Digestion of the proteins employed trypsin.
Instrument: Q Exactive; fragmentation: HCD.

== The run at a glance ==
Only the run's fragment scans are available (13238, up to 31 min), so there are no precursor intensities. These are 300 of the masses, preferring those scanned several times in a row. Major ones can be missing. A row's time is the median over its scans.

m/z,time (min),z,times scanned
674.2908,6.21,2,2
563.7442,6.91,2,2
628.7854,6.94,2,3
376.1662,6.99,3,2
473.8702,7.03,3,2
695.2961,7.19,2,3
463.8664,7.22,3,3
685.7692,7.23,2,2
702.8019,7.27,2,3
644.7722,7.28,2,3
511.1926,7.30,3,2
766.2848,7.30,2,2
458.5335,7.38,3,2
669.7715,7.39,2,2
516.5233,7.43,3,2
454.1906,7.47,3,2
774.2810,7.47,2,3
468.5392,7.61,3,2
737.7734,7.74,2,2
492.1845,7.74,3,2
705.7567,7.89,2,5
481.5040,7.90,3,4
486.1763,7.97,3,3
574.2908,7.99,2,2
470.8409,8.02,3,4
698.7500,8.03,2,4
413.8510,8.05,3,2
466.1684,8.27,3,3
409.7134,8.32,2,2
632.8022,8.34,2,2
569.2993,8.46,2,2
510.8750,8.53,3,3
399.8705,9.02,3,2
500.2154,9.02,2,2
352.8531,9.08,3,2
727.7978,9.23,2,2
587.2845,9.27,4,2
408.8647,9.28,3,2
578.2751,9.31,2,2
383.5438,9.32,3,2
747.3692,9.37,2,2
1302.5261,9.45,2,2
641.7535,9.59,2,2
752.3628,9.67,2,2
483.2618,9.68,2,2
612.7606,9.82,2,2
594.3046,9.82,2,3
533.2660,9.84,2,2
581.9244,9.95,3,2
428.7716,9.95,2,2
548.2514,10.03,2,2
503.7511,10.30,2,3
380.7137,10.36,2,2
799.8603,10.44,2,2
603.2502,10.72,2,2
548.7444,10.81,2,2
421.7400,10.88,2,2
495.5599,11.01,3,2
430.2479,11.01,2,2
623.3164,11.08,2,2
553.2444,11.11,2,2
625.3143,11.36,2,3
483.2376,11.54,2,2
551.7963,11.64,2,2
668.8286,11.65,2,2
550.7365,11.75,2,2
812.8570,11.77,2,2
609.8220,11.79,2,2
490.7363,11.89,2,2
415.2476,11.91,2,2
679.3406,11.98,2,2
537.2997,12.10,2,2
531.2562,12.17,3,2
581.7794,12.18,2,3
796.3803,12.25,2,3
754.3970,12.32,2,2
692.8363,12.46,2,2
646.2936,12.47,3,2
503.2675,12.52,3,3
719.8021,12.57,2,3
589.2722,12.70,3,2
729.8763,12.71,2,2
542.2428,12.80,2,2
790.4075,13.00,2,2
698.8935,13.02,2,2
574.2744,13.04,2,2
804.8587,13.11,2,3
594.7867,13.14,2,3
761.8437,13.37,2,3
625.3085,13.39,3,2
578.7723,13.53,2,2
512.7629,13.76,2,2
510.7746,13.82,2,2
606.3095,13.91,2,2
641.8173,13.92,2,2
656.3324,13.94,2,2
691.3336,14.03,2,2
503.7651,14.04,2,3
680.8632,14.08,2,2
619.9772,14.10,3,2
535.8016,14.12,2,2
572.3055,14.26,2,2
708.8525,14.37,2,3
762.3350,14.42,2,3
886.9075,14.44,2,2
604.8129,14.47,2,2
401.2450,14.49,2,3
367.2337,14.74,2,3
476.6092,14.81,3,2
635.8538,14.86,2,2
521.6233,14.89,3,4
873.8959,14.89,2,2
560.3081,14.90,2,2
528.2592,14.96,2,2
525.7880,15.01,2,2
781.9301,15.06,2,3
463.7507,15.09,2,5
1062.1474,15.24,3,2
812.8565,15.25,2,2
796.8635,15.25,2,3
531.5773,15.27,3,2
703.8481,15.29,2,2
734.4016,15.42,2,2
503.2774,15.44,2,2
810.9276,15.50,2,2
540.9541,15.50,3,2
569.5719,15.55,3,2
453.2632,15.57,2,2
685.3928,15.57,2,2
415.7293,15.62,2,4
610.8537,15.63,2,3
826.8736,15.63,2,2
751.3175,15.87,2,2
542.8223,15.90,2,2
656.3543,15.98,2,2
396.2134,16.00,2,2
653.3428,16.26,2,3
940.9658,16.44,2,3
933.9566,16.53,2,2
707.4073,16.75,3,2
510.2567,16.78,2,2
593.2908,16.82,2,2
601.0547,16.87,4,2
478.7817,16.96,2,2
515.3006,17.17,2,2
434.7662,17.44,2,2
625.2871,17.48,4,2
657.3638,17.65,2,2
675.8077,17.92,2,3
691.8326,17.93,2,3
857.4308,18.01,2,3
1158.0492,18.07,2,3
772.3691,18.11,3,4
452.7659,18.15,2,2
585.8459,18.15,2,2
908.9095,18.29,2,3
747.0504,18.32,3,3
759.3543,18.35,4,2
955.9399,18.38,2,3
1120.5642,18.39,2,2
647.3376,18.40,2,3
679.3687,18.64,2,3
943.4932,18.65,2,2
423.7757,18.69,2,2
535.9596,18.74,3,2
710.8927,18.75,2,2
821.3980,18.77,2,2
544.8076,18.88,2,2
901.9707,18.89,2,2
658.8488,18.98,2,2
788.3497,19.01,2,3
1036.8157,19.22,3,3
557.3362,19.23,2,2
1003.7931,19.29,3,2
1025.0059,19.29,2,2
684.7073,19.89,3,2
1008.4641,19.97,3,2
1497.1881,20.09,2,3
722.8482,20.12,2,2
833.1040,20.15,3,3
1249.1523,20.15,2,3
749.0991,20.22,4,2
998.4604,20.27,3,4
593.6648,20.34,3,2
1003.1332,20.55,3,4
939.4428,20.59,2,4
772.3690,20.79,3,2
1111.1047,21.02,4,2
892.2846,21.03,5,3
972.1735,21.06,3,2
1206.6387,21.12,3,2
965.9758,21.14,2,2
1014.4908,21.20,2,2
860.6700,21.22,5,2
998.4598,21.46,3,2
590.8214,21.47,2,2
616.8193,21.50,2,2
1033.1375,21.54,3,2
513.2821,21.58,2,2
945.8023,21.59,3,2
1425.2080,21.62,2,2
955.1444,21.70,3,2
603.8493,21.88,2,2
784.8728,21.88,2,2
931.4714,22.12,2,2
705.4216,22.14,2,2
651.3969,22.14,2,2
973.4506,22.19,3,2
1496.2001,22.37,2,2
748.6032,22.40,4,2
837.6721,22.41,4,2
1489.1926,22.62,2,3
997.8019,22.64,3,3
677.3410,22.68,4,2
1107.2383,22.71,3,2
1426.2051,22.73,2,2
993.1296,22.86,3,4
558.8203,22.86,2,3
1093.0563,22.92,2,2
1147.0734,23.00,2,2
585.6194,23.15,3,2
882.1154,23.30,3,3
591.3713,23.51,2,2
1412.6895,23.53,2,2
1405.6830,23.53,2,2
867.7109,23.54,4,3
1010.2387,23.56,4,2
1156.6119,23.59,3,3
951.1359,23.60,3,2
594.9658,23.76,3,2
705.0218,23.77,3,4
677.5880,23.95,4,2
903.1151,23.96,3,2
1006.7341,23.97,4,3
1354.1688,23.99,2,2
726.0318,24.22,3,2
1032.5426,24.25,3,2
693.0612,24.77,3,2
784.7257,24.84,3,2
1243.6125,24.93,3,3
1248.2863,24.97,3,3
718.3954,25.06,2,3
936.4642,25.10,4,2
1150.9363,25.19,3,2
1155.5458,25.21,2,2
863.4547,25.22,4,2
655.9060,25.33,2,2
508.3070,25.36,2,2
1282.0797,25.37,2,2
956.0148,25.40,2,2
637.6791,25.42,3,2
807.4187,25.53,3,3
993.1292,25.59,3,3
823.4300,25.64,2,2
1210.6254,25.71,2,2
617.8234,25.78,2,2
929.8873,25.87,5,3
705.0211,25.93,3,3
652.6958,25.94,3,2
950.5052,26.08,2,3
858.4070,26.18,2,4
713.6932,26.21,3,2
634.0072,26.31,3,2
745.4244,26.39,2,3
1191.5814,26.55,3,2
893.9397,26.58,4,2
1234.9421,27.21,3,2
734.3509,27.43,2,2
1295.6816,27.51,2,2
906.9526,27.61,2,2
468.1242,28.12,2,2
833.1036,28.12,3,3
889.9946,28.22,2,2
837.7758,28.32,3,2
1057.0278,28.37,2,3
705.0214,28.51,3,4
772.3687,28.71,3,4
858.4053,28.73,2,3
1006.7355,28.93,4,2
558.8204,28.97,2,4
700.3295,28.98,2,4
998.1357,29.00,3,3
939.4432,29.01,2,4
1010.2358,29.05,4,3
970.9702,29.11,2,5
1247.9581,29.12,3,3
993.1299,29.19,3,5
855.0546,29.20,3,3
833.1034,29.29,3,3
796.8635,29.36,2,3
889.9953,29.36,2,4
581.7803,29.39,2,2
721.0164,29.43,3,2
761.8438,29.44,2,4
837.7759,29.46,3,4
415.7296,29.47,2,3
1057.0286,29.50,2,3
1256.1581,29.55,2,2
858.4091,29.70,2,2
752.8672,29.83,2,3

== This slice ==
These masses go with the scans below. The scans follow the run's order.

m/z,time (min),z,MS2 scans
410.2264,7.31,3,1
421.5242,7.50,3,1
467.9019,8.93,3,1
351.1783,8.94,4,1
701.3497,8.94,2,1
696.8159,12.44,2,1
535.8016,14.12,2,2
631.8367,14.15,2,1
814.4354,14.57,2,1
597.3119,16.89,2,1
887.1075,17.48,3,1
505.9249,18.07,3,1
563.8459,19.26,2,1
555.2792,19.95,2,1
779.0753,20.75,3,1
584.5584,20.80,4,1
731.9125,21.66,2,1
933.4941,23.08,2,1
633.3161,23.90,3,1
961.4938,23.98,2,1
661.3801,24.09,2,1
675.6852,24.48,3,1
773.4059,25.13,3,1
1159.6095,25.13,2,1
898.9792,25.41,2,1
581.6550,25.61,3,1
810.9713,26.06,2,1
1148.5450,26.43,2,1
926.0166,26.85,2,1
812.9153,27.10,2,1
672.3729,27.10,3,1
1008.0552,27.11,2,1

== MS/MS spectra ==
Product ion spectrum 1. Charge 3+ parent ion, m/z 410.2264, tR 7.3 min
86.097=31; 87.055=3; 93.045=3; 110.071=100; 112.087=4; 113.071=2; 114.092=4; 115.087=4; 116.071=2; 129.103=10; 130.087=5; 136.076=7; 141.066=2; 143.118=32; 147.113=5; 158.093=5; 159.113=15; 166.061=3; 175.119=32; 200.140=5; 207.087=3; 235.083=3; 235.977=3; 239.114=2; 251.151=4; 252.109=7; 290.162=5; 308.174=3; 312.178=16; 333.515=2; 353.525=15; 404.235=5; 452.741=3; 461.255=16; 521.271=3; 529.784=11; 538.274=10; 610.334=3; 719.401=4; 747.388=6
Assignments: [(175.119, "y_1"), (312.178, "y_2"), (538.274, "y_4"), (404.235, "y_6++"), (461.255, "y_7++"), (529.784, "y_8++"), (353.525, "y_8+++"), (308.174, "b_3"), (158.093, "y_1-NH3"), (452.741, "y_7-NH3++"), (521.271, "y_8-NH3++"), (290.162, "b_3-H2O"), (143.118, "a_2"), (251.151, "LH internal"), (252.109, "HN internal"), (86.097, "imm L/I"), (87.055, "imm N"), (110.071, "imm H"), (112.087, "imm R-NH3")]
Putative IDs: {"GLHNLRPEHR": 0.99}

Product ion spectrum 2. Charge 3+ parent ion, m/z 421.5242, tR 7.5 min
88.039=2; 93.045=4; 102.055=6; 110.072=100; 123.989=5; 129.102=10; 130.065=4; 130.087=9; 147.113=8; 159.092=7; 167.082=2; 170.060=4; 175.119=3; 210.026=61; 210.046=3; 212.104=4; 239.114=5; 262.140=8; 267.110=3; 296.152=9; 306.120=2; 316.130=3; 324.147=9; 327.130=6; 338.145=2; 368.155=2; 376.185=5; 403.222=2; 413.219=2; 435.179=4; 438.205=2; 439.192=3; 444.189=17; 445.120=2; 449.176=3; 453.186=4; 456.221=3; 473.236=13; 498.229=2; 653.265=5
Assignments: [(147.113, "y_1"), (262.140, "y_2"), (376.185, "y_3"), (473.236, "y_4"), (324.147, "b_2"), (453.186, "b_3"), (653.265, "b_5"), (444.189, "b_7++"), (129.102, "y_1-H2O"), (130.087, "y_1-NH3"), (435.179, "b_3-H2O"), (296.152, "a_2"), (212.104, "PN internal"), (239.114, "EH-CO internal"), (267.110, "EH internal"), (316.130, "WE internal"), (327.130, "PND internal"), (338.145, "AEH internal"), (88.039, "imm D"), (102.055, "imm E"), (110.072, "imm H"), (159.092, "imm W")]
Putative IDs: {"HWEAEHPNDK": 0.99}

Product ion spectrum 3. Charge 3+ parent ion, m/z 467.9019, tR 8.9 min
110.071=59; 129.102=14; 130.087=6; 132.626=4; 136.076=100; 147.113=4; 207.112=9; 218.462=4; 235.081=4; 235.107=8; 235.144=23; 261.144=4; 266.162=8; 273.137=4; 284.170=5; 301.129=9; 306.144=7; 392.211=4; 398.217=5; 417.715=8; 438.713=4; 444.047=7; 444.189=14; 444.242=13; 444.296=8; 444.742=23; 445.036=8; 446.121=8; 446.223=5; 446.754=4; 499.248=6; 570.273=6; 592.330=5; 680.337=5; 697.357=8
Assignments: [(147.113, "y_1"), (284.170, "y_2"), (398.217, "y_3"), (697.357, "y_6"), (417.715, "y_7++"), (499.248, "y_8++"), (570.273, "y_10++"), (129.102, "y_1-H2O"), (130.087, "y_1-NH3"), (266.162, "y_2-H2O"), (680.337, "y_6-NH3"), (235.144, "a_2"), (207.112, "YA-CO internal"), (235.107, "YA internal"), (301.129, "YH internal"), (306.144, "YAA internal"), (110.071, "imm H"), (136.076, "imm Y")]
Putative IDs: {"VYAAYHEAVNHK": 0.99}

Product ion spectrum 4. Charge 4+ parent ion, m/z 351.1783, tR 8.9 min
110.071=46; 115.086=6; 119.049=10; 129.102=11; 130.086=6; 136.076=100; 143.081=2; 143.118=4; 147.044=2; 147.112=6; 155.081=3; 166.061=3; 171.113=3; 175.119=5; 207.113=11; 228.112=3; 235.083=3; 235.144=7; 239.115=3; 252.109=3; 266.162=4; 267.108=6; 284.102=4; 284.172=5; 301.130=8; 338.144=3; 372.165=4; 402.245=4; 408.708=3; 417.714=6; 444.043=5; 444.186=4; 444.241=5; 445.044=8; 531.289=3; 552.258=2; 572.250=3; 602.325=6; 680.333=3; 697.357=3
Same neutral mass as scan 3, in a different charge state and at about the same time. The peaks in common include scan 3's y_1, y_2, y_6 and y_7++.
Assignments: [(147.112, "y_1"), (284.172, "y_2"), (697.357, "y_6"), (417.714, "y_7++"), (129.102, "y_1-H2O"), (130.086, "y_1-NH3"), (266.162, "y_2-H2O"), (680.333, "y_6-NH3"), (408.708, "y_7-H2O++"), (235.144, "a_2"), (115.086, "AA-CO internal"), (143.081, "AA internal"), (143.118, "AV-CO internal"), (171.113, "AV internal"), (239.115, "HE-CO internal"), (252.109, "NH internal"), (267.108, "HE internal"), (301.130, "YH internal"), (338.144, "HEA internal"), (372.165, "AYH internal"), (110.071, "imm H"), (136.076, "imm Y")]
Putative IDs: {"VYAAYHEAVNHK": 0.90}

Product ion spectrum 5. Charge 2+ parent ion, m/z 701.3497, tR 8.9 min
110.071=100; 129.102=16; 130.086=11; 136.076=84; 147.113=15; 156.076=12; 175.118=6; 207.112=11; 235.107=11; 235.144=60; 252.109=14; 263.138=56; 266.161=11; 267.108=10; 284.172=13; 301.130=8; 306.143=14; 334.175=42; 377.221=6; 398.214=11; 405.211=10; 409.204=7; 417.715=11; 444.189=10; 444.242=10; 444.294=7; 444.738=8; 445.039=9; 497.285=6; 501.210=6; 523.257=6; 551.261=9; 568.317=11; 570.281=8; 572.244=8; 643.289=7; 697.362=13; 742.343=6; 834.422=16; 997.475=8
The same neutral mass as scan 4, at another charge and at about the same time. The peaks in common include scan 4's y_1, y_2, y_6 and y_7++.
Assignments: [(147.113, "y_1"), (284.172, "y_2"), (398.214, "y_3"), (497.285, "y_4"), (568.317, "y_5"), (697.362, "y_6"), (834.422, "y_7"), (417.715, "y_7++"), (997.475, "y_8"), (570.281, "y_10++"), (263.138, "b_2"), (334.175, "b_3"), (405.211, "b_4"), (129.102, "y_1-H2O"), (130.086, "y_1-NH3"), (266.161, "y_2-H2O"), (409.204, "y_7-NH3++"), (235.144, "a_2"), (377.221, "a_4"), (207.112, "YA-CO internal"), (235.107, "YA internal"), (252.109, "NH internal"), (267.108, "HE internal"), (301.130, "YH internal"), (306.143, "YAA internal"), (501.210, "AYHE internal"), (110.071, "imm H"), (136.076, "imm Y")]
Putative IDs: {"VYAAYHEAVNHK": 0.99}

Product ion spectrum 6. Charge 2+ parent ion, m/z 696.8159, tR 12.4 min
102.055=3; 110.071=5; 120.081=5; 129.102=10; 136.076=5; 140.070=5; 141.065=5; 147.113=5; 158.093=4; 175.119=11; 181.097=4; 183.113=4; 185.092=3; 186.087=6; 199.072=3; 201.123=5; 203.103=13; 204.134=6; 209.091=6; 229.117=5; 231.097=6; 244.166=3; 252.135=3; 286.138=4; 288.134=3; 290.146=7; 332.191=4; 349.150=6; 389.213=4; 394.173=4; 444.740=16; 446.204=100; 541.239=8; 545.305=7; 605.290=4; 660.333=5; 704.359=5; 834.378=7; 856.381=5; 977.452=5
Assignments: [(147.113, "y_1"), (204.134, "y_2"), (332.191, "y_4"), (389.213, "y_5"), (545.305, "y_7"), (660.333, "y_8"), (834.378, "y_9"), (129.102, "y_1-H2O"), (209.091, "b_2-H2O"), (394.173, "b_4-H2O"), (541.239, "b_5-H2O"), (102.055, "a_1"), (120.081, "imm F")]
Putative IDs: {"EPANFC(pam)DVGGGAGK": 0.90}

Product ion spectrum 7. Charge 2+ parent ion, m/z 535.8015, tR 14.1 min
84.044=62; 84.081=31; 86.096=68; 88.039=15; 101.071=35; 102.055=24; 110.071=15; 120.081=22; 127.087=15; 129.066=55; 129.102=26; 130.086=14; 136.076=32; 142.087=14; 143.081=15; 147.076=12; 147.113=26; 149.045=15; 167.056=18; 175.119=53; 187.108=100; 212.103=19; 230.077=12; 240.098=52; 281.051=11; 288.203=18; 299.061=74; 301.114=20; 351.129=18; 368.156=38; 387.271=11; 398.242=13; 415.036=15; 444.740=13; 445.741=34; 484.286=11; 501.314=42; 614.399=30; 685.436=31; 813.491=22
Assignments: [(175.119, "y_1"), (288.203, "y_2"), (387.271, "y_3"), (501.314, "y_4"), (614.399, "y_5"), (685.436, "y_6"), (813.491, "y_7"), (484.286, "y_4-NH3"), (240.098, "b_2-H2O"), (368.156, "b_3-H2O"), (102.055, "a_1"), (398.242, "ALNV internal"), (84.044, "imm E-H2O"), (86.096, "imm L/I"), (101.071, "imm Q")]
Putative IDs: {"EQQALNVLR": 0.99}

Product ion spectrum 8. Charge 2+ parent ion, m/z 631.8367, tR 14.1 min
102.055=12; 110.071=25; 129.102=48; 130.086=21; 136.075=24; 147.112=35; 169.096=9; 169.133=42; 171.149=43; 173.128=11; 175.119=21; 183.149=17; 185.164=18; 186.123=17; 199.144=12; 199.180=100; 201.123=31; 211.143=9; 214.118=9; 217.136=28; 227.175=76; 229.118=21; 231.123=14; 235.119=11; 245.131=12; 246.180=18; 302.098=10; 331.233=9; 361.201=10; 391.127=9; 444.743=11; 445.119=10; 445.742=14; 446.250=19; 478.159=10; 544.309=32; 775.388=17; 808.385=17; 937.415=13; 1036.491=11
Assignments: [(147.112, "y_1"), (331.233, "y_3"), (808.385, "y_7"), (1036.491, "y_9"), (227.175, "b_2"), (129.102, "y_1-H2O"), (130.086, "y_1-NH3"), (201.123, "y_2-NH3"), (199.180, "a_2"), (391.127, "ESC(pam) internal"), (478.159, "SC(pam)TD internal"), (102.055, "imm E")]
Putative IDs: {"ILVESC(pam)TDIAK": 0.70}

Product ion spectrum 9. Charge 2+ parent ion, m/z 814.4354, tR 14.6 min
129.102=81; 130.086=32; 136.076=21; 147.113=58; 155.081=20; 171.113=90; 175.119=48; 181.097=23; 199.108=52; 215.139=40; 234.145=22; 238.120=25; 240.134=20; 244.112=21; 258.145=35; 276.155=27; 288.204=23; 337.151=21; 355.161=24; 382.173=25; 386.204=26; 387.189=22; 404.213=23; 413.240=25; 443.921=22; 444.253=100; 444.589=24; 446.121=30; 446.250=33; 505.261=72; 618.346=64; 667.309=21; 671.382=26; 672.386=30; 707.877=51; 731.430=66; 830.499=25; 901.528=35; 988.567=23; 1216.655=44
Assignments: [(147.113, "y_1"), (276.155, "y_2"), (404.213, "y_3"), (505.261, "y_4"), (618.346, "y_5"), (731.430, "y_6"), (830.499, "y_7"), (901.528, "y_8"), (988.567, "y_9"), (1216.655, "y_12"), (707.877, "y_14++"), (129.102, "y_1-H2O"), (130.086, "y_1-NH3"), (258.145, "y_2-H2O"), (386.204, "y_3-H2O"), (387.189, "y_3-NH3"), (171.113, "AV internal"), (181.097, "PT-H2O internal"), (199.108, "PT internal"), (215.139, "LT internal")]
Putative IDs: {"GGVPTGGNSAVILTQEK": 0.99}

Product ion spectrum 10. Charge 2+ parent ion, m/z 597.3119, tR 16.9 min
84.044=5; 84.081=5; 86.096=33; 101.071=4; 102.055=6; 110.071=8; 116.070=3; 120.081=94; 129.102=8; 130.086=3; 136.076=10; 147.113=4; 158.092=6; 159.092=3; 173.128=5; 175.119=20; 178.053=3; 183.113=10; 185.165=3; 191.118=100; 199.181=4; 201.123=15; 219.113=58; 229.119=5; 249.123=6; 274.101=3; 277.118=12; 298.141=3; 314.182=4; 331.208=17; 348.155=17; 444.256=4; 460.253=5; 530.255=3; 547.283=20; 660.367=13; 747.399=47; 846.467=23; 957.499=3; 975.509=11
Assignments: [(175.119, "y_1"), (331.208, "y_3"), (460.253, "y_4"), (547.283, "y_5"), (660.367, "y_6"), (747.399, "y_7"), (846.467, "y_8"), (975.509, "y_9"), (219.113, "b_2"), (348.155, "b_3"), (158.092, "y_1-NH3"), (314.182, "y_3-NH3"), (530.255, "y_5-NH3"), (957.499, "y_9-H2O"), (191.118, "a_2"), (173.128, "SL-CO internal"), (183.113, "SL-H2O internal"), (201.123, "SL internal"), (229.119, "EV internal"), (249.123, "FE-CO internal"), (274.101, "SEG internal"), (277.118, "FE internal"), (84.044, "imm E-H2O"), (86.096, "imm L/I"), (102.055, "imm E"), (120.081, "imm F")]
Putative IDs: {"AFEVSLSEGVR": 0.99}

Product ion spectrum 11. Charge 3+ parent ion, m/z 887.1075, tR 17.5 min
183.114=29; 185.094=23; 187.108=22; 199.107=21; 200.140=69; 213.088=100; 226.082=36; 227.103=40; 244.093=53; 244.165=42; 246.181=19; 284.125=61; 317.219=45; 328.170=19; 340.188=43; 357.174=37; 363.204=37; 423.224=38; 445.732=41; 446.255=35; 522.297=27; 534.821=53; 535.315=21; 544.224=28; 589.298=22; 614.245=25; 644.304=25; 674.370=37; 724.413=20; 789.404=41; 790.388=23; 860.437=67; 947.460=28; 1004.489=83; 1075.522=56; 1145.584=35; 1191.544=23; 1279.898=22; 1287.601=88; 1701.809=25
Assignments: [(246.181, "y_2"), (317.219, "y_3"), (446.255, "y_4"), (674.370, "y_6"), (789.404, "y_7"), (860.437, "y_8"), (947.460, "y_9"), (1004.489, "y_10"), (1075.522, "y_11"), (1287.601, "y_13"), (644.304, "y_13++"), (200.140, "b_2"), (363.204, "b_3"), (589.298, "b_5"), (1145.584, "b_10"), (183.114, "b_2-NH3"), (185.094, "PD-CO internal"), (199.107, "PE-CO internal"), (213.088, "PD internal"), (226.082, "NE-H2O internal"), (227.103, "PE internal"), (244.093, "NE internal"), (284.125, "PDA internal"), (340.188, "PEI internal"), (357.174, "NEL internal")]
Putative IDs: {"AKYPEITVNELNPDAGSADEVEAVK": 0.99}

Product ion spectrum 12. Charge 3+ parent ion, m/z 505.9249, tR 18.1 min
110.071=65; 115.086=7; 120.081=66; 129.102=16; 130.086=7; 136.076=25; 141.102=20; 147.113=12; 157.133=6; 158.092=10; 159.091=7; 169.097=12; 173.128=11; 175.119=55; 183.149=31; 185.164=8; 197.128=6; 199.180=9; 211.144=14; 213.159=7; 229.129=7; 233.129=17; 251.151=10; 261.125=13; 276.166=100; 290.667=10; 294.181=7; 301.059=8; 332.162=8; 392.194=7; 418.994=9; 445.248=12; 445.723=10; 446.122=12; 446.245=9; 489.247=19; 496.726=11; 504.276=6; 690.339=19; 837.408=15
Assignments: [(175.119, "y_1"), (276.166, "y_2"), (504.276, "y_4"), (690.339, "y_6"), (169.097, "b_2"), (158.092, "y_1-NH3"), (141.102, "a_2"), (183.149, "PI-CO internal"), (211.144, "PI internal"), (251.151, "LH internal"), (110.071, "imm H"), (136.076, "imm Y")]
Putative IDs: {"APIMLHYGELDTR": 0.90}

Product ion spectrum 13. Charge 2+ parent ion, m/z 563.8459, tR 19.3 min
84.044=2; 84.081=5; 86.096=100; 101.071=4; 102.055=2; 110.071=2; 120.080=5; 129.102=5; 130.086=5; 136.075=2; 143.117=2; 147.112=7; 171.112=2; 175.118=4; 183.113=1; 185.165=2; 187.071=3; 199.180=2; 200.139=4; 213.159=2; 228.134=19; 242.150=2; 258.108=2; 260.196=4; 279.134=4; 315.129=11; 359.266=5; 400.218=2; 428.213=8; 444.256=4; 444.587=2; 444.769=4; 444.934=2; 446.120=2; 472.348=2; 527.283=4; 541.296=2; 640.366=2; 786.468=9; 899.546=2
Assignments: [(147.112, "y_1"), (260.196, "y_2"), (359.266, "y_3"), (786.468, "y_7"), (899.546, "y_8"), (228.134, "b_3"), (541.296, "b_6"), (129.102, "y_1-H2O"), (130.086, "y_1-NH3"), (200.139, "a_3"), (143.117, "GI-CO internal"), (171.112, "GI internal"), (185.165, "VL-CO internal"), (213.159, "VL internal"), (428.213, "GE(me)QV internal"), (84.044, "imm Q-NH3"), (84.081, "imm K-NH3"), (86.096, "imm L/I"), (101.071, "imm Q")]
Putative IDs: {"GGILGE(me)QVVLK": 0.70}

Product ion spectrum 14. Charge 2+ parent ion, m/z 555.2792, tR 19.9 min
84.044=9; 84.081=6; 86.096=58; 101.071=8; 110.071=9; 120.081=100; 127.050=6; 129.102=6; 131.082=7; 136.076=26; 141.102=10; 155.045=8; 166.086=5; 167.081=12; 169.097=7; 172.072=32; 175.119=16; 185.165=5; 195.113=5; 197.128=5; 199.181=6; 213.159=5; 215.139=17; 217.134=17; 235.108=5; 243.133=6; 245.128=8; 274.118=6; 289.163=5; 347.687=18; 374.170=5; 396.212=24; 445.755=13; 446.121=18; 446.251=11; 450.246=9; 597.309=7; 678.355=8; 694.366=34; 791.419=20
Assignments: [(175.119, "y_1"), (450.246, "y_4"), (597.309, "y_5"), (694.366, "y_6"), (347.687, "y_6++"), (791.419, "y_7"), (396.212, "y_7++"), (172.072, "b_2"), (155.045, "b_2-NH3"), (195.113, "PP internal"), (217.134, "FP-CO internal"), (245.128, "FP internal"), (120.081, "imm F")]
Putative IDs: {"GNFPPFAGFR": 0.99}

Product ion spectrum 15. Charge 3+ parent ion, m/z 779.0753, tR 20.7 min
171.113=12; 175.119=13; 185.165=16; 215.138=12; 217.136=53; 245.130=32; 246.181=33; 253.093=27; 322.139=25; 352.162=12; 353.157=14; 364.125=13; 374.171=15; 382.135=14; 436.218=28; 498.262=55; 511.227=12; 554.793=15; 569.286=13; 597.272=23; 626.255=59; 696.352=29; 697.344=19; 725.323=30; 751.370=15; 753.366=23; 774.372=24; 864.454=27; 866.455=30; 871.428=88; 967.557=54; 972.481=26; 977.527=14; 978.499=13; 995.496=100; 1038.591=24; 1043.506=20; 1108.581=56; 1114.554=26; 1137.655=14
Assignments: [(246.181, "y_2"), (498.262, "y_4"), (774.372, "y_6"), (871.428, "y_7"), (436.218, "y_7++"), (972.481, "y_8"), (1043.506, "y_9"), (1114.554, "y_10"), (245.130, "b_2"), (597.272, "b_5"), (696.352, "b_6"), (753.366, "b_7"), (866.455, "b_8"), (995.496, "b_9"), (1108.581, "b_10"), (554.793, "b_10++"), (217.136, "a_2"), (569.286, "a_5"), (171.113, "GI internal"), (215.138, "LT internal"), (253.093, "HD internal"), (352.162, "HDV internal"), (353.157, "TNH internal"), (364.125, "EHD-H2O internal"), (374.171, "PFE internal"), (382.135, "EHD internal"), (511.227, "PFEH internal"), (626.255, "PFEHD internal"), (725.323, "PFEHDV internal")]
Putative IDs: {"MLTNHVGIELLAATPFEHDVK": 0.99}

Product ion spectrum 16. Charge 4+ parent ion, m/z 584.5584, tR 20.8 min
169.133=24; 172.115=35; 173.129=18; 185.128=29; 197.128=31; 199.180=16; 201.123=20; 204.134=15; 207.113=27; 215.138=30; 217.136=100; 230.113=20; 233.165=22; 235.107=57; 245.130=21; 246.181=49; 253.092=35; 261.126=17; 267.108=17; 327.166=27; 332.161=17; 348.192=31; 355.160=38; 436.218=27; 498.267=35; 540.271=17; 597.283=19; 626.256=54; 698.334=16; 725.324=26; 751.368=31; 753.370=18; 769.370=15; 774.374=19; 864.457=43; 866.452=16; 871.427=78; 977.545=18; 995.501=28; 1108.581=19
The same neutral mass as scan 15, at another charge and at about the same time. Shared peaks include scan 15's b_8, b_9, b_10, y_2, y_4, y_6, y_7 and y_7++.
Assignments: [(246.181, "y_2"), (498.267, "y_4"), (774.374, "y_6"), (871.427, "y_7"), (436.218, "y_7++"), (245.130, "b_2"), (597.283, "b_5"), (753.370, "b_7"), (866.452, "b_8"), (995.501, "b_9"), (1108.581, "b_10"), (217.136, "a_2"), (626.256, "PFEHD internal"), (725.324, "PFEHDV internal")]
Putative IDs: {"MLTNHVGIELLAATPFEHDVK": 0.99}

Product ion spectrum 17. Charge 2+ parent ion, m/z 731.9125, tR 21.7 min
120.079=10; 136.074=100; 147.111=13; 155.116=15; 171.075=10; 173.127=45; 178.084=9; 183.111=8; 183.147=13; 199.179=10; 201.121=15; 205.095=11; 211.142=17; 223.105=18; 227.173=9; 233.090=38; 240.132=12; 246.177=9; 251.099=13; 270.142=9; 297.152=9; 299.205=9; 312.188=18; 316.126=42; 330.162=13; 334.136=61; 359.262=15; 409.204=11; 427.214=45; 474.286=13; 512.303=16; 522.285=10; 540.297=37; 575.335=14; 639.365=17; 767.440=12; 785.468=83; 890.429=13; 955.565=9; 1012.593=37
Assignments: none
Putative IDs: none found

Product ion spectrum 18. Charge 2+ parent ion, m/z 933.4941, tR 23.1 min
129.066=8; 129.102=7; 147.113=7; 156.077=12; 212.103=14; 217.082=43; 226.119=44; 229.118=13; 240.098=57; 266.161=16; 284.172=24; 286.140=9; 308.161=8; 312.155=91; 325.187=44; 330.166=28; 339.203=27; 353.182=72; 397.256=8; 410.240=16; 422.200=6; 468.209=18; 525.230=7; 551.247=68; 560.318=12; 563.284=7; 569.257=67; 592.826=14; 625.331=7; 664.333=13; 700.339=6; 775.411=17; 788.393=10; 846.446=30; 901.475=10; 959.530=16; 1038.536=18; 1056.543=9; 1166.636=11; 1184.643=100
Assignments: [(147.113, "y_1"), (284.172, "y_2"), (397.256, "y_3"), (560.318, "y_4"), (775.411, "y_6"), (846.446, "y_7"), (959.530, "y_8"), (1184.643, "y_10"), (592.826, "y_10++"), (240.098, "b_2"), (353.182, "b_3"), (468.209, "b_4"), (569.257, "b_5"), (129.102, "y_1-H2O"), (266.161, "y_2-H2O"), (1166.636, "y_10-H2O"), (551.247, "b_5-H2O"), (664.333, "b_6-H2O"), (212.103, "a_2"), (325.187, "a_3"), (217.082, "DT internal"), (226.119, "PQ internal"), (229.118, "ID internal"), (312.155, "IDT-H2O internal"), (330.166, "IDT internal"), (339.203, "LPQ internal"), (410.240, "PQIA internal"), (625.331, "PQIASQ internal")]
Putative IDs: {"(pyro)-QQIDTLPQIASQYLHK": 0.99}

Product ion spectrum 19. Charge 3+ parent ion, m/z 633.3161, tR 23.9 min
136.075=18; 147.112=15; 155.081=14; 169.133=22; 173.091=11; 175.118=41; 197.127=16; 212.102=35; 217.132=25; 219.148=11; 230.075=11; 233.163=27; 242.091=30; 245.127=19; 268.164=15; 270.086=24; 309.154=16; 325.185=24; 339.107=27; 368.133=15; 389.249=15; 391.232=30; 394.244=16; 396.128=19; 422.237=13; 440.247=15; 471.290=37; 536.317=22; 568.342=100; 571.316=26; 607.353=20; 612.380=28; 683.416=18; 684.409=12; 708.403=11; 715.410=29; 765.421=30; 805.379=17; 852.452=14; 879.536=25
Assignments: [(175.118, "y_1"), (571.316, "y_5"), (684.409, "y_6"), (852.452, "y_8-H2O"), (219.148, "a_2"), (136.075, "imm Y")]
Putative IDs: {"FVEFYGDGLADLPLADR": 0.60}

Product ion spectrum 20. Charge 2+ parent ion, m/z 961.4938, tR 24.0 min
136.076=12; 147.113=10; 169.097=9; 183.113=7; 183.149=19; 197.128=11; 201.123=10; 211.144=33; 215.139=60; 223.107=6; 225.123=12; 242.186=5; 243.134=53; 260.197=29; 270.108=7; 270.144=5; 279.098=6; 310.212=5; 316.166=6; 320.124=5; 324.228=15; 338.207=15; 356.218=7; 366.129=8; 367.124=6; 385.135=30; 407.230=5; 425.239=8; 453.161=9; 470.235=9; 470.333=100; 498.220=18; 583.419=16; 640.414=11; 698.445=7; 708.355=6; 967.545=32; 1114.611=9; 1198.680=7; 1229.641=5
Assignments: [(147.113, "y_1"), (260.197, "y_2"), (470.333, "y_4"), (583.419, "y_5"), (698.445, "y_6"), (967.545, "y_9"), (1114.611, "y_10"), (1229.641, "y_11"), (243.134, "b_2"), (356.218, "b_3"), (242.186, "y_2-H2O"), (225.123, "b_2-H2O"), (338.207, "b_3-H2O"), (425.239, "b_4-H2O"), (215.139, "a_2"), (183.113, "LS-H2O internal"), (183.149, "IP-CO internal"), (201.123, "LS internal"), (211.144, "IP internal"), (270.108, "PGD internal"), (279.098, "YD internal"), (324.228, "IPI internal"), (366.129, "SYD internal"), (385.135, "PGDD internal"), (453.161, "SSYD internal"), (498.220, "PGDDI internal"), (136.076, "imm Y")]
Putative IDs: {"ELLSSYDFPGDDIPIIK": 0.99}

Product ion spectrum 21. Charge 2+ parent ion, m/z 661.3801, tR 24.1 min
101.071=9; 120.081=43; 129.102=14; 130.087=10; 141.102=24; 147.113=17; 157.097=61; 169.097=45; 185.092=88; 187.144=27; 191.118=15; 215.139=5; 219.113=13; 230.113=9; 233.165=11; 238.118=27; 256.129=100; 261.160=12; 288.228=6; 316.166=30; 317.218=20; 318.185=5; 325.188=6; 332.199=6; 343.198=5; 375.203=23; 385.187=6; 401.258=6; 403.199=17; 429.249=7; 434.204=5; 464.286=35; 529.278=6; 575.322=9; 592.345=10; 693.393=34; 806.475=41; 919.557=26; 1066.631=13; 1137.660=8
Assignments: [(147.113, "y_1"), (317.218, "y_3"), (464.286, "y_4"), (592.345, "y_5"), (693.393, "y_6"), (806.475, "y_7"), (919.557, "y_8"), (1066.631, "y_9"), (1137.660, "y_10"), (185.092, "b_2"), (256.129, "b_3"), (403.199, "b_4"), (129.102, "y_1-H2O"), (130.087, "y_1-NH3"), (575.322, "y_5-NH3"), (238.118, "b_3-H2O"), (385.187, "b_4-H2O"), (157.097, "a_2"), (375.203, "a_4"), (141.102, "PA-CO internal"), (169.097, "PA internal"), (187.144, "LT-CO internal"), (191.118, "AF-CO internal"), (215.139, "LT internal"), (219.113, "AF internal"), (230.113, "TQ internal"), (233.165, "FL-CO internal"), (261.160, "FL internal"), (316.166, "PAF internal"), (325.188, "LTQ-H2O internal"), (332.199, "AFL internal"), (343.198, "LTQ internal"), (429.249, "PAFL internal"), (434.204, "TQFG internal"), (101.071, "imm Q"), (120.081, "imm F")]
Putative IDs: {"SPAFLLTQFGLK": 0.99}

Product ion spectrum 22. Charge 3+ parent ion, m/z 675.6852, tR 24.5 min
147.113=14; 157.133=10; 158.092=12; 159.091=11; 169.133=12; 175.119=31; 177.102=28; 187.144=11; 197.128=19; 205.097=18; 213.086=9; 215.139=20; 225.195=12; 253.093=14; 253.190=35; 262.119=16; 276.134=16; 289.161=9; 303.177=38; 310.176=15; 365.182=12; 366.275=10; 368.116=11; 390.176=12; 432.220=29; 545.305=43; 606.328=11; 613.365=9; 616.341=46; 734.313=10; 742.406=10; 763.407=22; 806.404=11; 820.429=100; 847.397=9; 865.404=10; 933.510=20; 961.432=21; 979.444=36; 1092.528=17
Assignments: [(175.119, "y_1"), (303.177, "y_3"), (432.220, "y_4"), (545.305, "y_5"), (616.341, "y_6"), (763.407, "y_7"), (820.429, "y_8"), (933.510, "y_9"), (865.404, "b_8"), (979.444, "b_9"), (1092.528, "b_10"), (158.092, "y_1-NH3"), (734.313, "b_7-H2O"), (847.397, "b_8-H2O"), (961.432, "b_9-H2O"), (177.102, "GF-CO internal"), (205.097, "GF internal"), (253.093, "DH internal"), (276.134, "GFA internal"), (368.116, "DHD internal")]
Putative IDs: {"EGVVDHDLNLLGFALEAGR": 0.99}

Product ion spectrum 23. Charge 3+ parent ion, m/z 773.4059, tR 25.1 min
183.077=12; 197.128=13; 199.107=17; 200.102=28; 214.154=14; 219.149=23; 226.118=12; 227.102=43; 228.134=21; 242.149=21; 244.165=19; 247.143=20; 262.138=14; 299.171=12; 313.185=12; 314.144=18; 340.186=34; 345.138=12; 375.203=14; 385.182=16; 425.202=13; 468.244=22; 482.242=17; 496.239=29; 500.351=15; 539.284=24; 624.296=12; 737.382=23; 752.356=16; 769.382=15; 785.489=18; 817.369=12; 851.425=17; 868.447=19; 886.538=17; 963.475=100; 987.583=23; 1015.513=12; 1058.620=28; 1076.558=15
Assignments: [(262.138, "y_2"), (425.202, "y_3"), (496.239, "y_4"), (624.296, "y_5"), (737.382, "y_6"), (963.475, "y_8"), (482.242, "y_8++"), (1076.558, "y_9"), (200.102, "b_2"), (314.144, "b_3"), (385.182, "b_4"), (769.382, "b_8"), (868.447, "b_9"), (1015.513, "b_10"), (183.077, "b_2-NH3"), (752.356, "b_8-NH3"), (851.425, "b_9-NH3"), (199.107, "PE-CO internal"), (214.154, "QL-CO internal"), (219.149, "VF-CO internal"), (227.102, "PE internal"), (228.134, "VQ internal"), (242.149, "QL internal"), (247.143, "VF internal"), (299.171, "NAL internal"), (313.185, "LQA internal"), (340.186, "LPE internal"), (375.203, "FVQ internal"), (468.244, "QLPE internal"), (539.284, "PELQA internal")]
Putative IDs: {"AQNALGDVVFVQLPELQAYDK": 0.99}

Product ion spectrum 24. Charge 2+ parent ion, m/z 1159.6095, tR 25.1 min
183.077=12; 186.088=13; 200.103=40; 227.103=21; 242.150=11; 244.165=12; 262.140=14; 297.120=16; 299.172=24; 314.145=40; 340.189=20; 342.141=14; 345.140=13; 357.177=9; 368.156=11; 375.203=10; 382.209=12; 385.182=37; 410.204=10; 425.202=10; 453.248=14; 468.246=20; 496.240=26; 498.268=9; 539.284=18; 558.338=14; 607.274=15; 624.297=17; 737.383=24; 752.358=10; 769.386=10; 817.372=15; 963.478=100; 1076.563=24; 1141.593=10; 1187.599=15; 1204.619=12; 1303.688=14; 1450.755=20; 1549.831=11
Same neutral mass as scan 23, in a different charge state and at about the same time. Recurring here: scan 23's b_8, y_2, y_3, y_4, y_5, y_6, y_8 and y_9.
Assignments: [(262.140, "y_2"), (425.202, "y_3"), (496.240, "y_4"), (624.297, "y_5"), (737.383, "y_6"), (963.478, "y_8"), (1076.563, "y_9"), (1204.619, "y_10"), (1303.688, "y_11"), (1450.755, "y_12"), (1549.831, "y_13"), (200.103, "b_2"), (314.145, "b_3"), (385.182, "b_4"), (498.268, "b_5"), (769.386, "b_8"), (607.274, "y_5-NH3"), (1187.599, "y_10-NH3"), (183.077, "b_2-NH3"), (297.120, "b_3-NH3"), (368.156, "b_4-NH3"), (752.358, "b_8-NH3"), (186.088, "NA internal"), (227.103, "PE internal"), (242.150, "QL internal"), (299.172, "NAL internal"), (340.189, "LPE internal"), (357.177, "ALGD internal"), (375.203, "FVQ internal"), (468.246, "QLPE internal"), (539.284, "PELQA internal")]
Putative IDs: {"AQNALGDVVFVQLPELQAYDK": 0.99}

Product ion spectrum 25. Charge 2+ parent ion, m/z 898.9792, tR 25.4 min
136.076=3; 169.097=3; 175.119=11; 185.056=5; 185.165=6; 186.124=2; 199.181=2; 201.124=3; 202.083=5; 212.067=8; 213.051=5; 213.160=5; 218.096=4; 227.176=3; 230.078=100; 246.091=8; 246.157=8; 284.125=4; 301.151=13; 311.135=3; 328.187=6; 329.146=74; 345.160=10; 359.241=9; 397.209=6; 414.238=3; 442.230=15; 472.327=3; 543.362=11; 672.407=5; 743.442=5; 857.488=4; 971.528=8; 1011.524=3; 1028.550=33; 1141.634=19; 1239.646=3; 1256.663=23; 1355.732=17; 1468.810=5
Assignments: [(175.119, "y_1"), (246.157, "y_2"), (359.241, "y_3"), (472.327, "y_4"), (543.362, "y_5"), (672.407, "y_6"), (743.442, "y_7"), (857.488, "y_8"), (971.528, "y_9"), (1028.550, "y_10"), (1141.634, "y_11"), (1256.663, "y_12"), (1355.732, "y_13"), (1468.810, "y_14"), (230.078, "b_2"), (329.146, "b_3"), (442.230, "b_4"), (1011.524, "y_10-NH3"), (1239.646, "y_12-NH3"), (212.067, "b_2-H2O"), (213.051, "b_2-NH3"), (311.135, "b_3-H2O"), (202.083, "a_2"), (301.151, "a_3"), (414.238, "a_4"), (185.165, "VI-CO internal"), (199.181, "LL-CO internal"), (213.160, "VI internal"), (227.176, "LL internal"), (328.187, "IVD internal")]
Putative IDs: {"DNVIVDLGNNAEALLAR": 0.99}

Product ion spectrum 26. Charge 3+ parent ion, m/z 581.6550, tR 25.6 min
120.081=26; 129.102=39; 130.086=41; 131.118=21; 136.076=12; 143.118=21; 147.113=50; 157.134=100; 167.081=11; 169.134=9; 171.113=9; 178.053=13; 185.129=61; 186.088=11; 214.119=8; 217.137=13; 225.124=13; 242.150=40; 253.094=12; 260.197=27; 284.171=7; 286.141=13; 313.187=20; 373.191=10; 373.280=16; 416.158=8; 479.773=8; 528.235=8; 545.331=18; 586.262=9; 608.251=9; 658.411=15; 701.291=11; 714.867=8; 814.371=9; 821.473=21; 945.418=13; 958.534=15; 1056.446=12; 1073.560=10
Assignments: [(147.113, "y_1"), (260.197, "y_2"), (373.280, "y_3"), (545.331, "y_5"), (658.411, "y_6"), (821.473, "y_7"), (958.534, "y_8"), (479.773, "y_8++"), (1073.560, "y_9"), (185.129, "b_2"), (129.102, "y_1-H2O"), (130.086, "y_1-NH3"), (714.867, "y_12-NH3++"), (157.134, "a_2"), (143.118, "LG-CO internal"), (171.113, "LG internal"), (242.150, "LQ internal"), (253.094, "DH internal"), (286.141, "LGD internal"), (313.187, "ALQ internal"), (373.191, "LQM internal"), (416.158, "DHY internal"), (136.076, "imm Y")]
Putative IDs: {"LALQMIDHYLGDILK": 0.99}

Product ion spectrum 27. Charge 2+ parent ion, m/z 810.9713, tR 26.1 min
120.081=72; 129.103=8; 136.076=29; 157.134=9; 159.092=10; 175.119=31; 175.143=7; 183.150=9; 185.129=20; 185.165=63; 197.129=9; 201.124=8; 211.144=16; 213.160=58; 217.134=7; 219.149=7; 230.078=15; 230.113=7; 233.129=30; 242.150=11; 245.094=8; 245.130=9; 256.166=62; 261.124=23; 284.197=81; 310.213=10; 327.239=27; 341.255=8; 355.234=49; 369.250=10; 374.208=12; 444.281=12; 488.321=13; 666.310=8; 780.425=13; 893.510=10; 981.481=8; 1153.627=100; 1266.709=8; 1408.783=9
Assignments: [(175.119, "y_1"), (488.321, "y_4"), (780.425, "y_6"), (893.510, "y_7"), (1153.627, "y_9"), (1266.709, "y_10"), (1408.783, "y_12"), (213.160, "b_2"), (284.197, "b_3"), (355.234, "b_4"), (185.165, "a_2"), (327.239, "a_4"), (157.134, "IA-CO internal"), (183.150, "LP-CO internal"), (185.129, "IA internal"), (201.124, "IS internal"), (211.144, "LP internal"), (233.129, "PY-CO internal"), (256.166, "IAA internal"), (261.124, "PY internal"), (369.250, "IAAL internal"), (374.208, "LPY internal"), (666.310, "PYLYE internal"), (136.076, "imm Y")]
Putative IDs: {"VIAALPYLYEISLR": 0.99}

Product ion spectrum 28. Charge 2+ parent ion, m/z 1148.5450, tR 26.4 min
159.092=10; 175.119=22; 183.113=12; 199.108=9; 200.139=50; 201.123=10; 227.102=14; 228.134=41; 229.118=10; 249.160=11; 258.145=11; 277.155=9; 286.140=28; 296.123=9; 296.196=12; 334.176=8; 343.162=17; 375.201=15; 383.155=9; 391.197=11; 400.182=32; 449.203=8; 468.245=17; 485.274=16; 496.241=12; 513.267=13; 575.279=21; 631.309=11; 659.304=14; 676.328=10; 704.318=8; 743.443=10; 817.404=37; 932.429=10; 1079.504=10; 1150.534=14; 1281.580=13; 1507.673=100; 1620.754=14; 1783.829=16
Assignments: [(175.119, "y_1"), (375.201, "y_3"), (575.279, "y_5"), (704.318, "y_6"), (817.404, "y_7"), (932.429, "y_8"), (1079.504, "y_9"), (1150.534, "y_10"), (1281.580, "y_11"), (1507.673, "y_13"), (1620.754, "y_14"), (1783.829, "y_15"), (228.134, "b_2"), (343.162, "b_3"), (400.182, "b_4"), (513.267, "b_5"), (676.328, "b_6"), (383.155, "b_4-NH3"), (496.241, "b_5-NH3"), (659.304, "b_6-NH3"), (200.139, "a_2"), (485.274, "a_5"), (199.108, "PE-CO internal"), (201.123, "ID-CO internal"), (227.102, "PE internal"), (229.118, "ID internal"), (249.160, "IY-CO internal"), (277.155, "IY internal"), (286.140, "IDG internal"), (334.176, "GIY internal"), (449.203, "DGIY internal")]
Putative IDs: {"NIDGIYLPEMAFDIEAEAER": 0.99}

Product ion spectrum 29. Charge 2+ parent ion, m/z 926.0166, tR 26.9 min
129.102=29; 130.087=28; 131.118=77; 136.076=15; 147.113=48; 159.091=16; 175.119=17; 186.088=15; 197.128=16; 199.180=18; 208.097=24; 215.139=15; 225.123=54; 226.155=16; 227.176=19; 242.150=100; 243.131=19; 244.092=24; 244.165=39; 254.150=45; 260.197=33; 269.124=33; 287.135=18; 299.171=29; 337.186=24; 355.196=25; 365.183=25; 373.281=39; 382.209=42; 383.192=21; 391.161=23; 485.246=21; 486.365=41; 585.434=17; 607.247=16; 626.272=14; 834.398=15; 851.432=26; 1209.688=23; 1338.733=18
Assignments: [(147.113, "y_1"), (260.197, "y_2"), (373.281, "y_3"), (486.365, "y_4"), (585.434, "y_5"), (1209.688, "y_10"), (1338.733, "y_11"), (242.150, "b_2"), (299.171, "b_3"), (129.102, "y_1-H2O"), (130.087, "y_1-NH3"), (225.123, "b_2-NH3"), (382.209, "b_4-H2O"), (383.192, "b_4-NH3"), (186.088, "QG internal"), (197.128, "TI-H2O internal"), (199.180, "IL-CO internal"), (215.139, "TI internal"), (227.176, "IL internal"), (244.092, "DQ internal"), (269.124, "QGT-H2O internal"), (287.135, "QGT internal"), (391.161, "FDQ internal")]
Putative IDs: {"LQGTIESFDQFVILLK": 0.99}

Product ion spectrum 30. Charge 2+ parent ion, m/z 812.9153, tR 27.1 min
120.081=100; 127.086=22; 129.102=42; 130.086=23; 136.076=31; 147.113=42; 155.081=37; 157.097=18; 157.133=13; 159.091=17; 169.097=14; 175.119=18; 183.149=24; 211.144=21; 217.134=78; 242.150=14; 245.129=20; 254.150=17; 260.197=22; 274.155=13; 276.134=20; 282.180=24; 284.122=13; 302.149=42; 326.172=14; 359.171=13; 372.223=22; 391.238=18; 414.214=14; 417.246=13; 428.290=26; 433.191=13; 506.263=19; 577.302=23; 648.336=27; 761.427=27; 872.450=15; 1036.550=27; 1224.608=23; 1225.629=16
Assignments: [(147.113, "y_1"), (260.197, "y_2"), (391.238, "y_3"), (506.263, "y_4"), (577.302, "y_5"), (648.336, "y_6"), (761.427, "y_7"), (1036.550, "y_9"), (1224.608, "y_11"), (157.097, "b_2"), (254.150, "b_3"), (130.086, "y_1-NH3"), (872.450, "y_8-NH3"), (129.102, "a_2"), (127.086, "GP-CO internal"), (155.081, "GP internal"), (217.134, "PF-CO internal"), (242.150, "QI internal"), (245.129, "PF internal"), (276.134, "FQ internal"), (302.149, "GPF internal"), (359.171, "GPFG internal"), (433.191, "PFGM internal"), (120.081, "imm F")]
Putative IDs: {"VGPFGMFQIAADMLK": 0.99}

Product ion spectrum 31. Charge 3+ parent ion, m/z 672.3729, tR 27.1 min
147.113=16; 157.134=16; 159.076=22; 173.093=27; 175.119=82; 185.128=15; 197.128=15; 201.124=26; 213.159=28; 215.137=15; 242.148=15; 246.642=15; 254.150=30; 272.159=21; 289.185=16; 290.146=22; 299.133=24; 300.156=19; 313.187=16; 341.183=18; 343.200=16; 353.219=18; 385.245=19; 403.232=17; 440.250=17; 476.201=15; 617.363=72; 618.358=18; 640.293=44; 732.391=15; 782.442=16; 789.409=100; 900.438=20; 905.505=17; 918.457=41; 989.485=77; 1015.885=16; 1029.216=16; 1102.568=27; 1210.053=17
Assignments: [(175.119, "y_1"), (290.146, "y_2"), (403.232, "y_3"), (617.363, "y_5"), (732.391, "y_6"), (789.409, "y_7"), (918.457, "y_8"), (989.485, "y_9"), (1102.568, "y_10"), (159.076, "b_2"), (900.438, "y_8-H2O"), (299.133, "b_4-H2O"), (782.442, "b_9-H2O"), (157.134, "AL-CO internal"), (185.128, "AL internal"), (197.128, "TL-H2O internal"), (201.124, "SL internal"), (213.159, "LV internal"), (215.137, "TL internal"), (254.150, "ASL-H2O internal"), (272.159, "ASL internal"), (385.245, "ISAL internal")]
Putative IDs: {"ASASLVISALIAEGDTLIDR": 0.99}

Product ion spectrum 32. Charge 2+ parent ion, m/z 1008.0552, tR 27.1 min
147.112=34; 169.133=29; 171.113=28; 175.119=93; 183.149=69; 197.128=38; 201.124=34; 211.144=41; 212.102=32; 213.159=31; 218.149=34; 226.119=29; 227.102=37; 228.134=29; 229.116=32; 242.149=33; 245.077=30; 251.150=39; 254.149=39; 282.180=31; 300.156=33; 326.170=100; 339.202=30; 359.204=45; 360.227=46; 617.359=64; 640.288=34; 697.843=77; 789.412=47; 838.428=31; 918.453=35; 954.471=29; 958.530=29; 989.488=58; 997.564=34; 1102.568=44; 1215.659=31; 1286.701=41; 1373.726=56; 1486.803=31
Same neutral mass as scan 31, at another charge and at about the same time. Shared peaks include that scan's y_1, y_5, y_7, y_8, y_9 and y_10.
Assignments: [(175.119, "y_1"), (617.359, "y_5"), (789.412, "y_7"), (918.453, "y_8"), (989.488, "y_9"), (1102.568, "y_10"), (1215.659, "y_11"), (1286.701, "y_12"), (1373.726, "y_13"), (1486.803, "y_14"), (212.102, "b_3-H2O")]
Putative IDs: {"ASASLVISALIAEGDTLIDR": 0.99}

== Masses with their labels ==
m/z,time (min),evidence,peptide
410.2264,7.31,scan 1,GLHNLRPEHR
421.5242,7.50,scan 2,HWEAEHPNDK
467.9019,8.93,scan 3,VYAAYHEAVNHK
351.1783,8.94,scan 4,VYAAYHEAVNHK
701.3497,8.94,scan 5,VYAAYHEAVNHK
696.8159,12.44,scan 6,EPANFC(pam)DVGGGAGK
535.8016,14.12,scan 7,EQQALNVLR
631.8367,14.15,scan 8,ILVESC(pam)TDIAK (uncertain)
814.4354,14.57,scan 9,GGVPTGGNSAVILTQEK
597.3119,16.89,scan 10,AFEVSLSEGVR
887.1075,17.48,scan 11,AKYPEITVNELNPDAGSADEVEAVK
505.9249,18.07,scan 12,APIMLHYGELDTR
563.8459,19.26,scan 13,GGILGE(me)QVVLK (uncertain)
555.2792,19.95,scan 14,GNFPPFAGFR
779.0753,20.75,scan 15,MLTNHVGIELLAATPFEHDVK
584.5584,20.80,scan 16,MLTNHVGIELLAATPFEHDVK
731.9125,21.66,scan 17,unknown
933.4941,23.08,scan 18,(pyro)-QQIDTLPQIASQYLHK
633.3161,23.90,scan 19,FVEFYGDGLADLPLADR (uncertain)
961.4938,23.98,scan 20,ELLSSYDFPGDDIPIIK
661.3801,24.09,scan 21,SPAFLLTQFGLK
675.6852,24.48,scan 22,EGVVDHDLNLLGFALEAGR
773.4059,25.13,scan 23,AQNALGDVVFVQLPELQAYDK
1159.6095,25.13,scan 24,AQNALGDVVFVQLPELQAYDK
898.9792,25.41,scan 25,DNVIVDLGNNAEALLAR
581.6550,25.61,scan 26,LALQMIDHYLGDILK
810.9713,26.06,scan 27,VIAALPYLYEISLR
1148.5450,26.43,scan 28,NIDGIYLPEMAFDIEAEAER
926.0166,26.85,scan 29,LQGTIESFDQFVILLK
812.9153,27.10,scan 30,VGPFGMFQIAADMLK
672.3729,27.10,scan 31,ASASLVISALIAEGDTLIDR
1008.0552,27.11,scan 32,ASASLVISALIAEGDTLIDR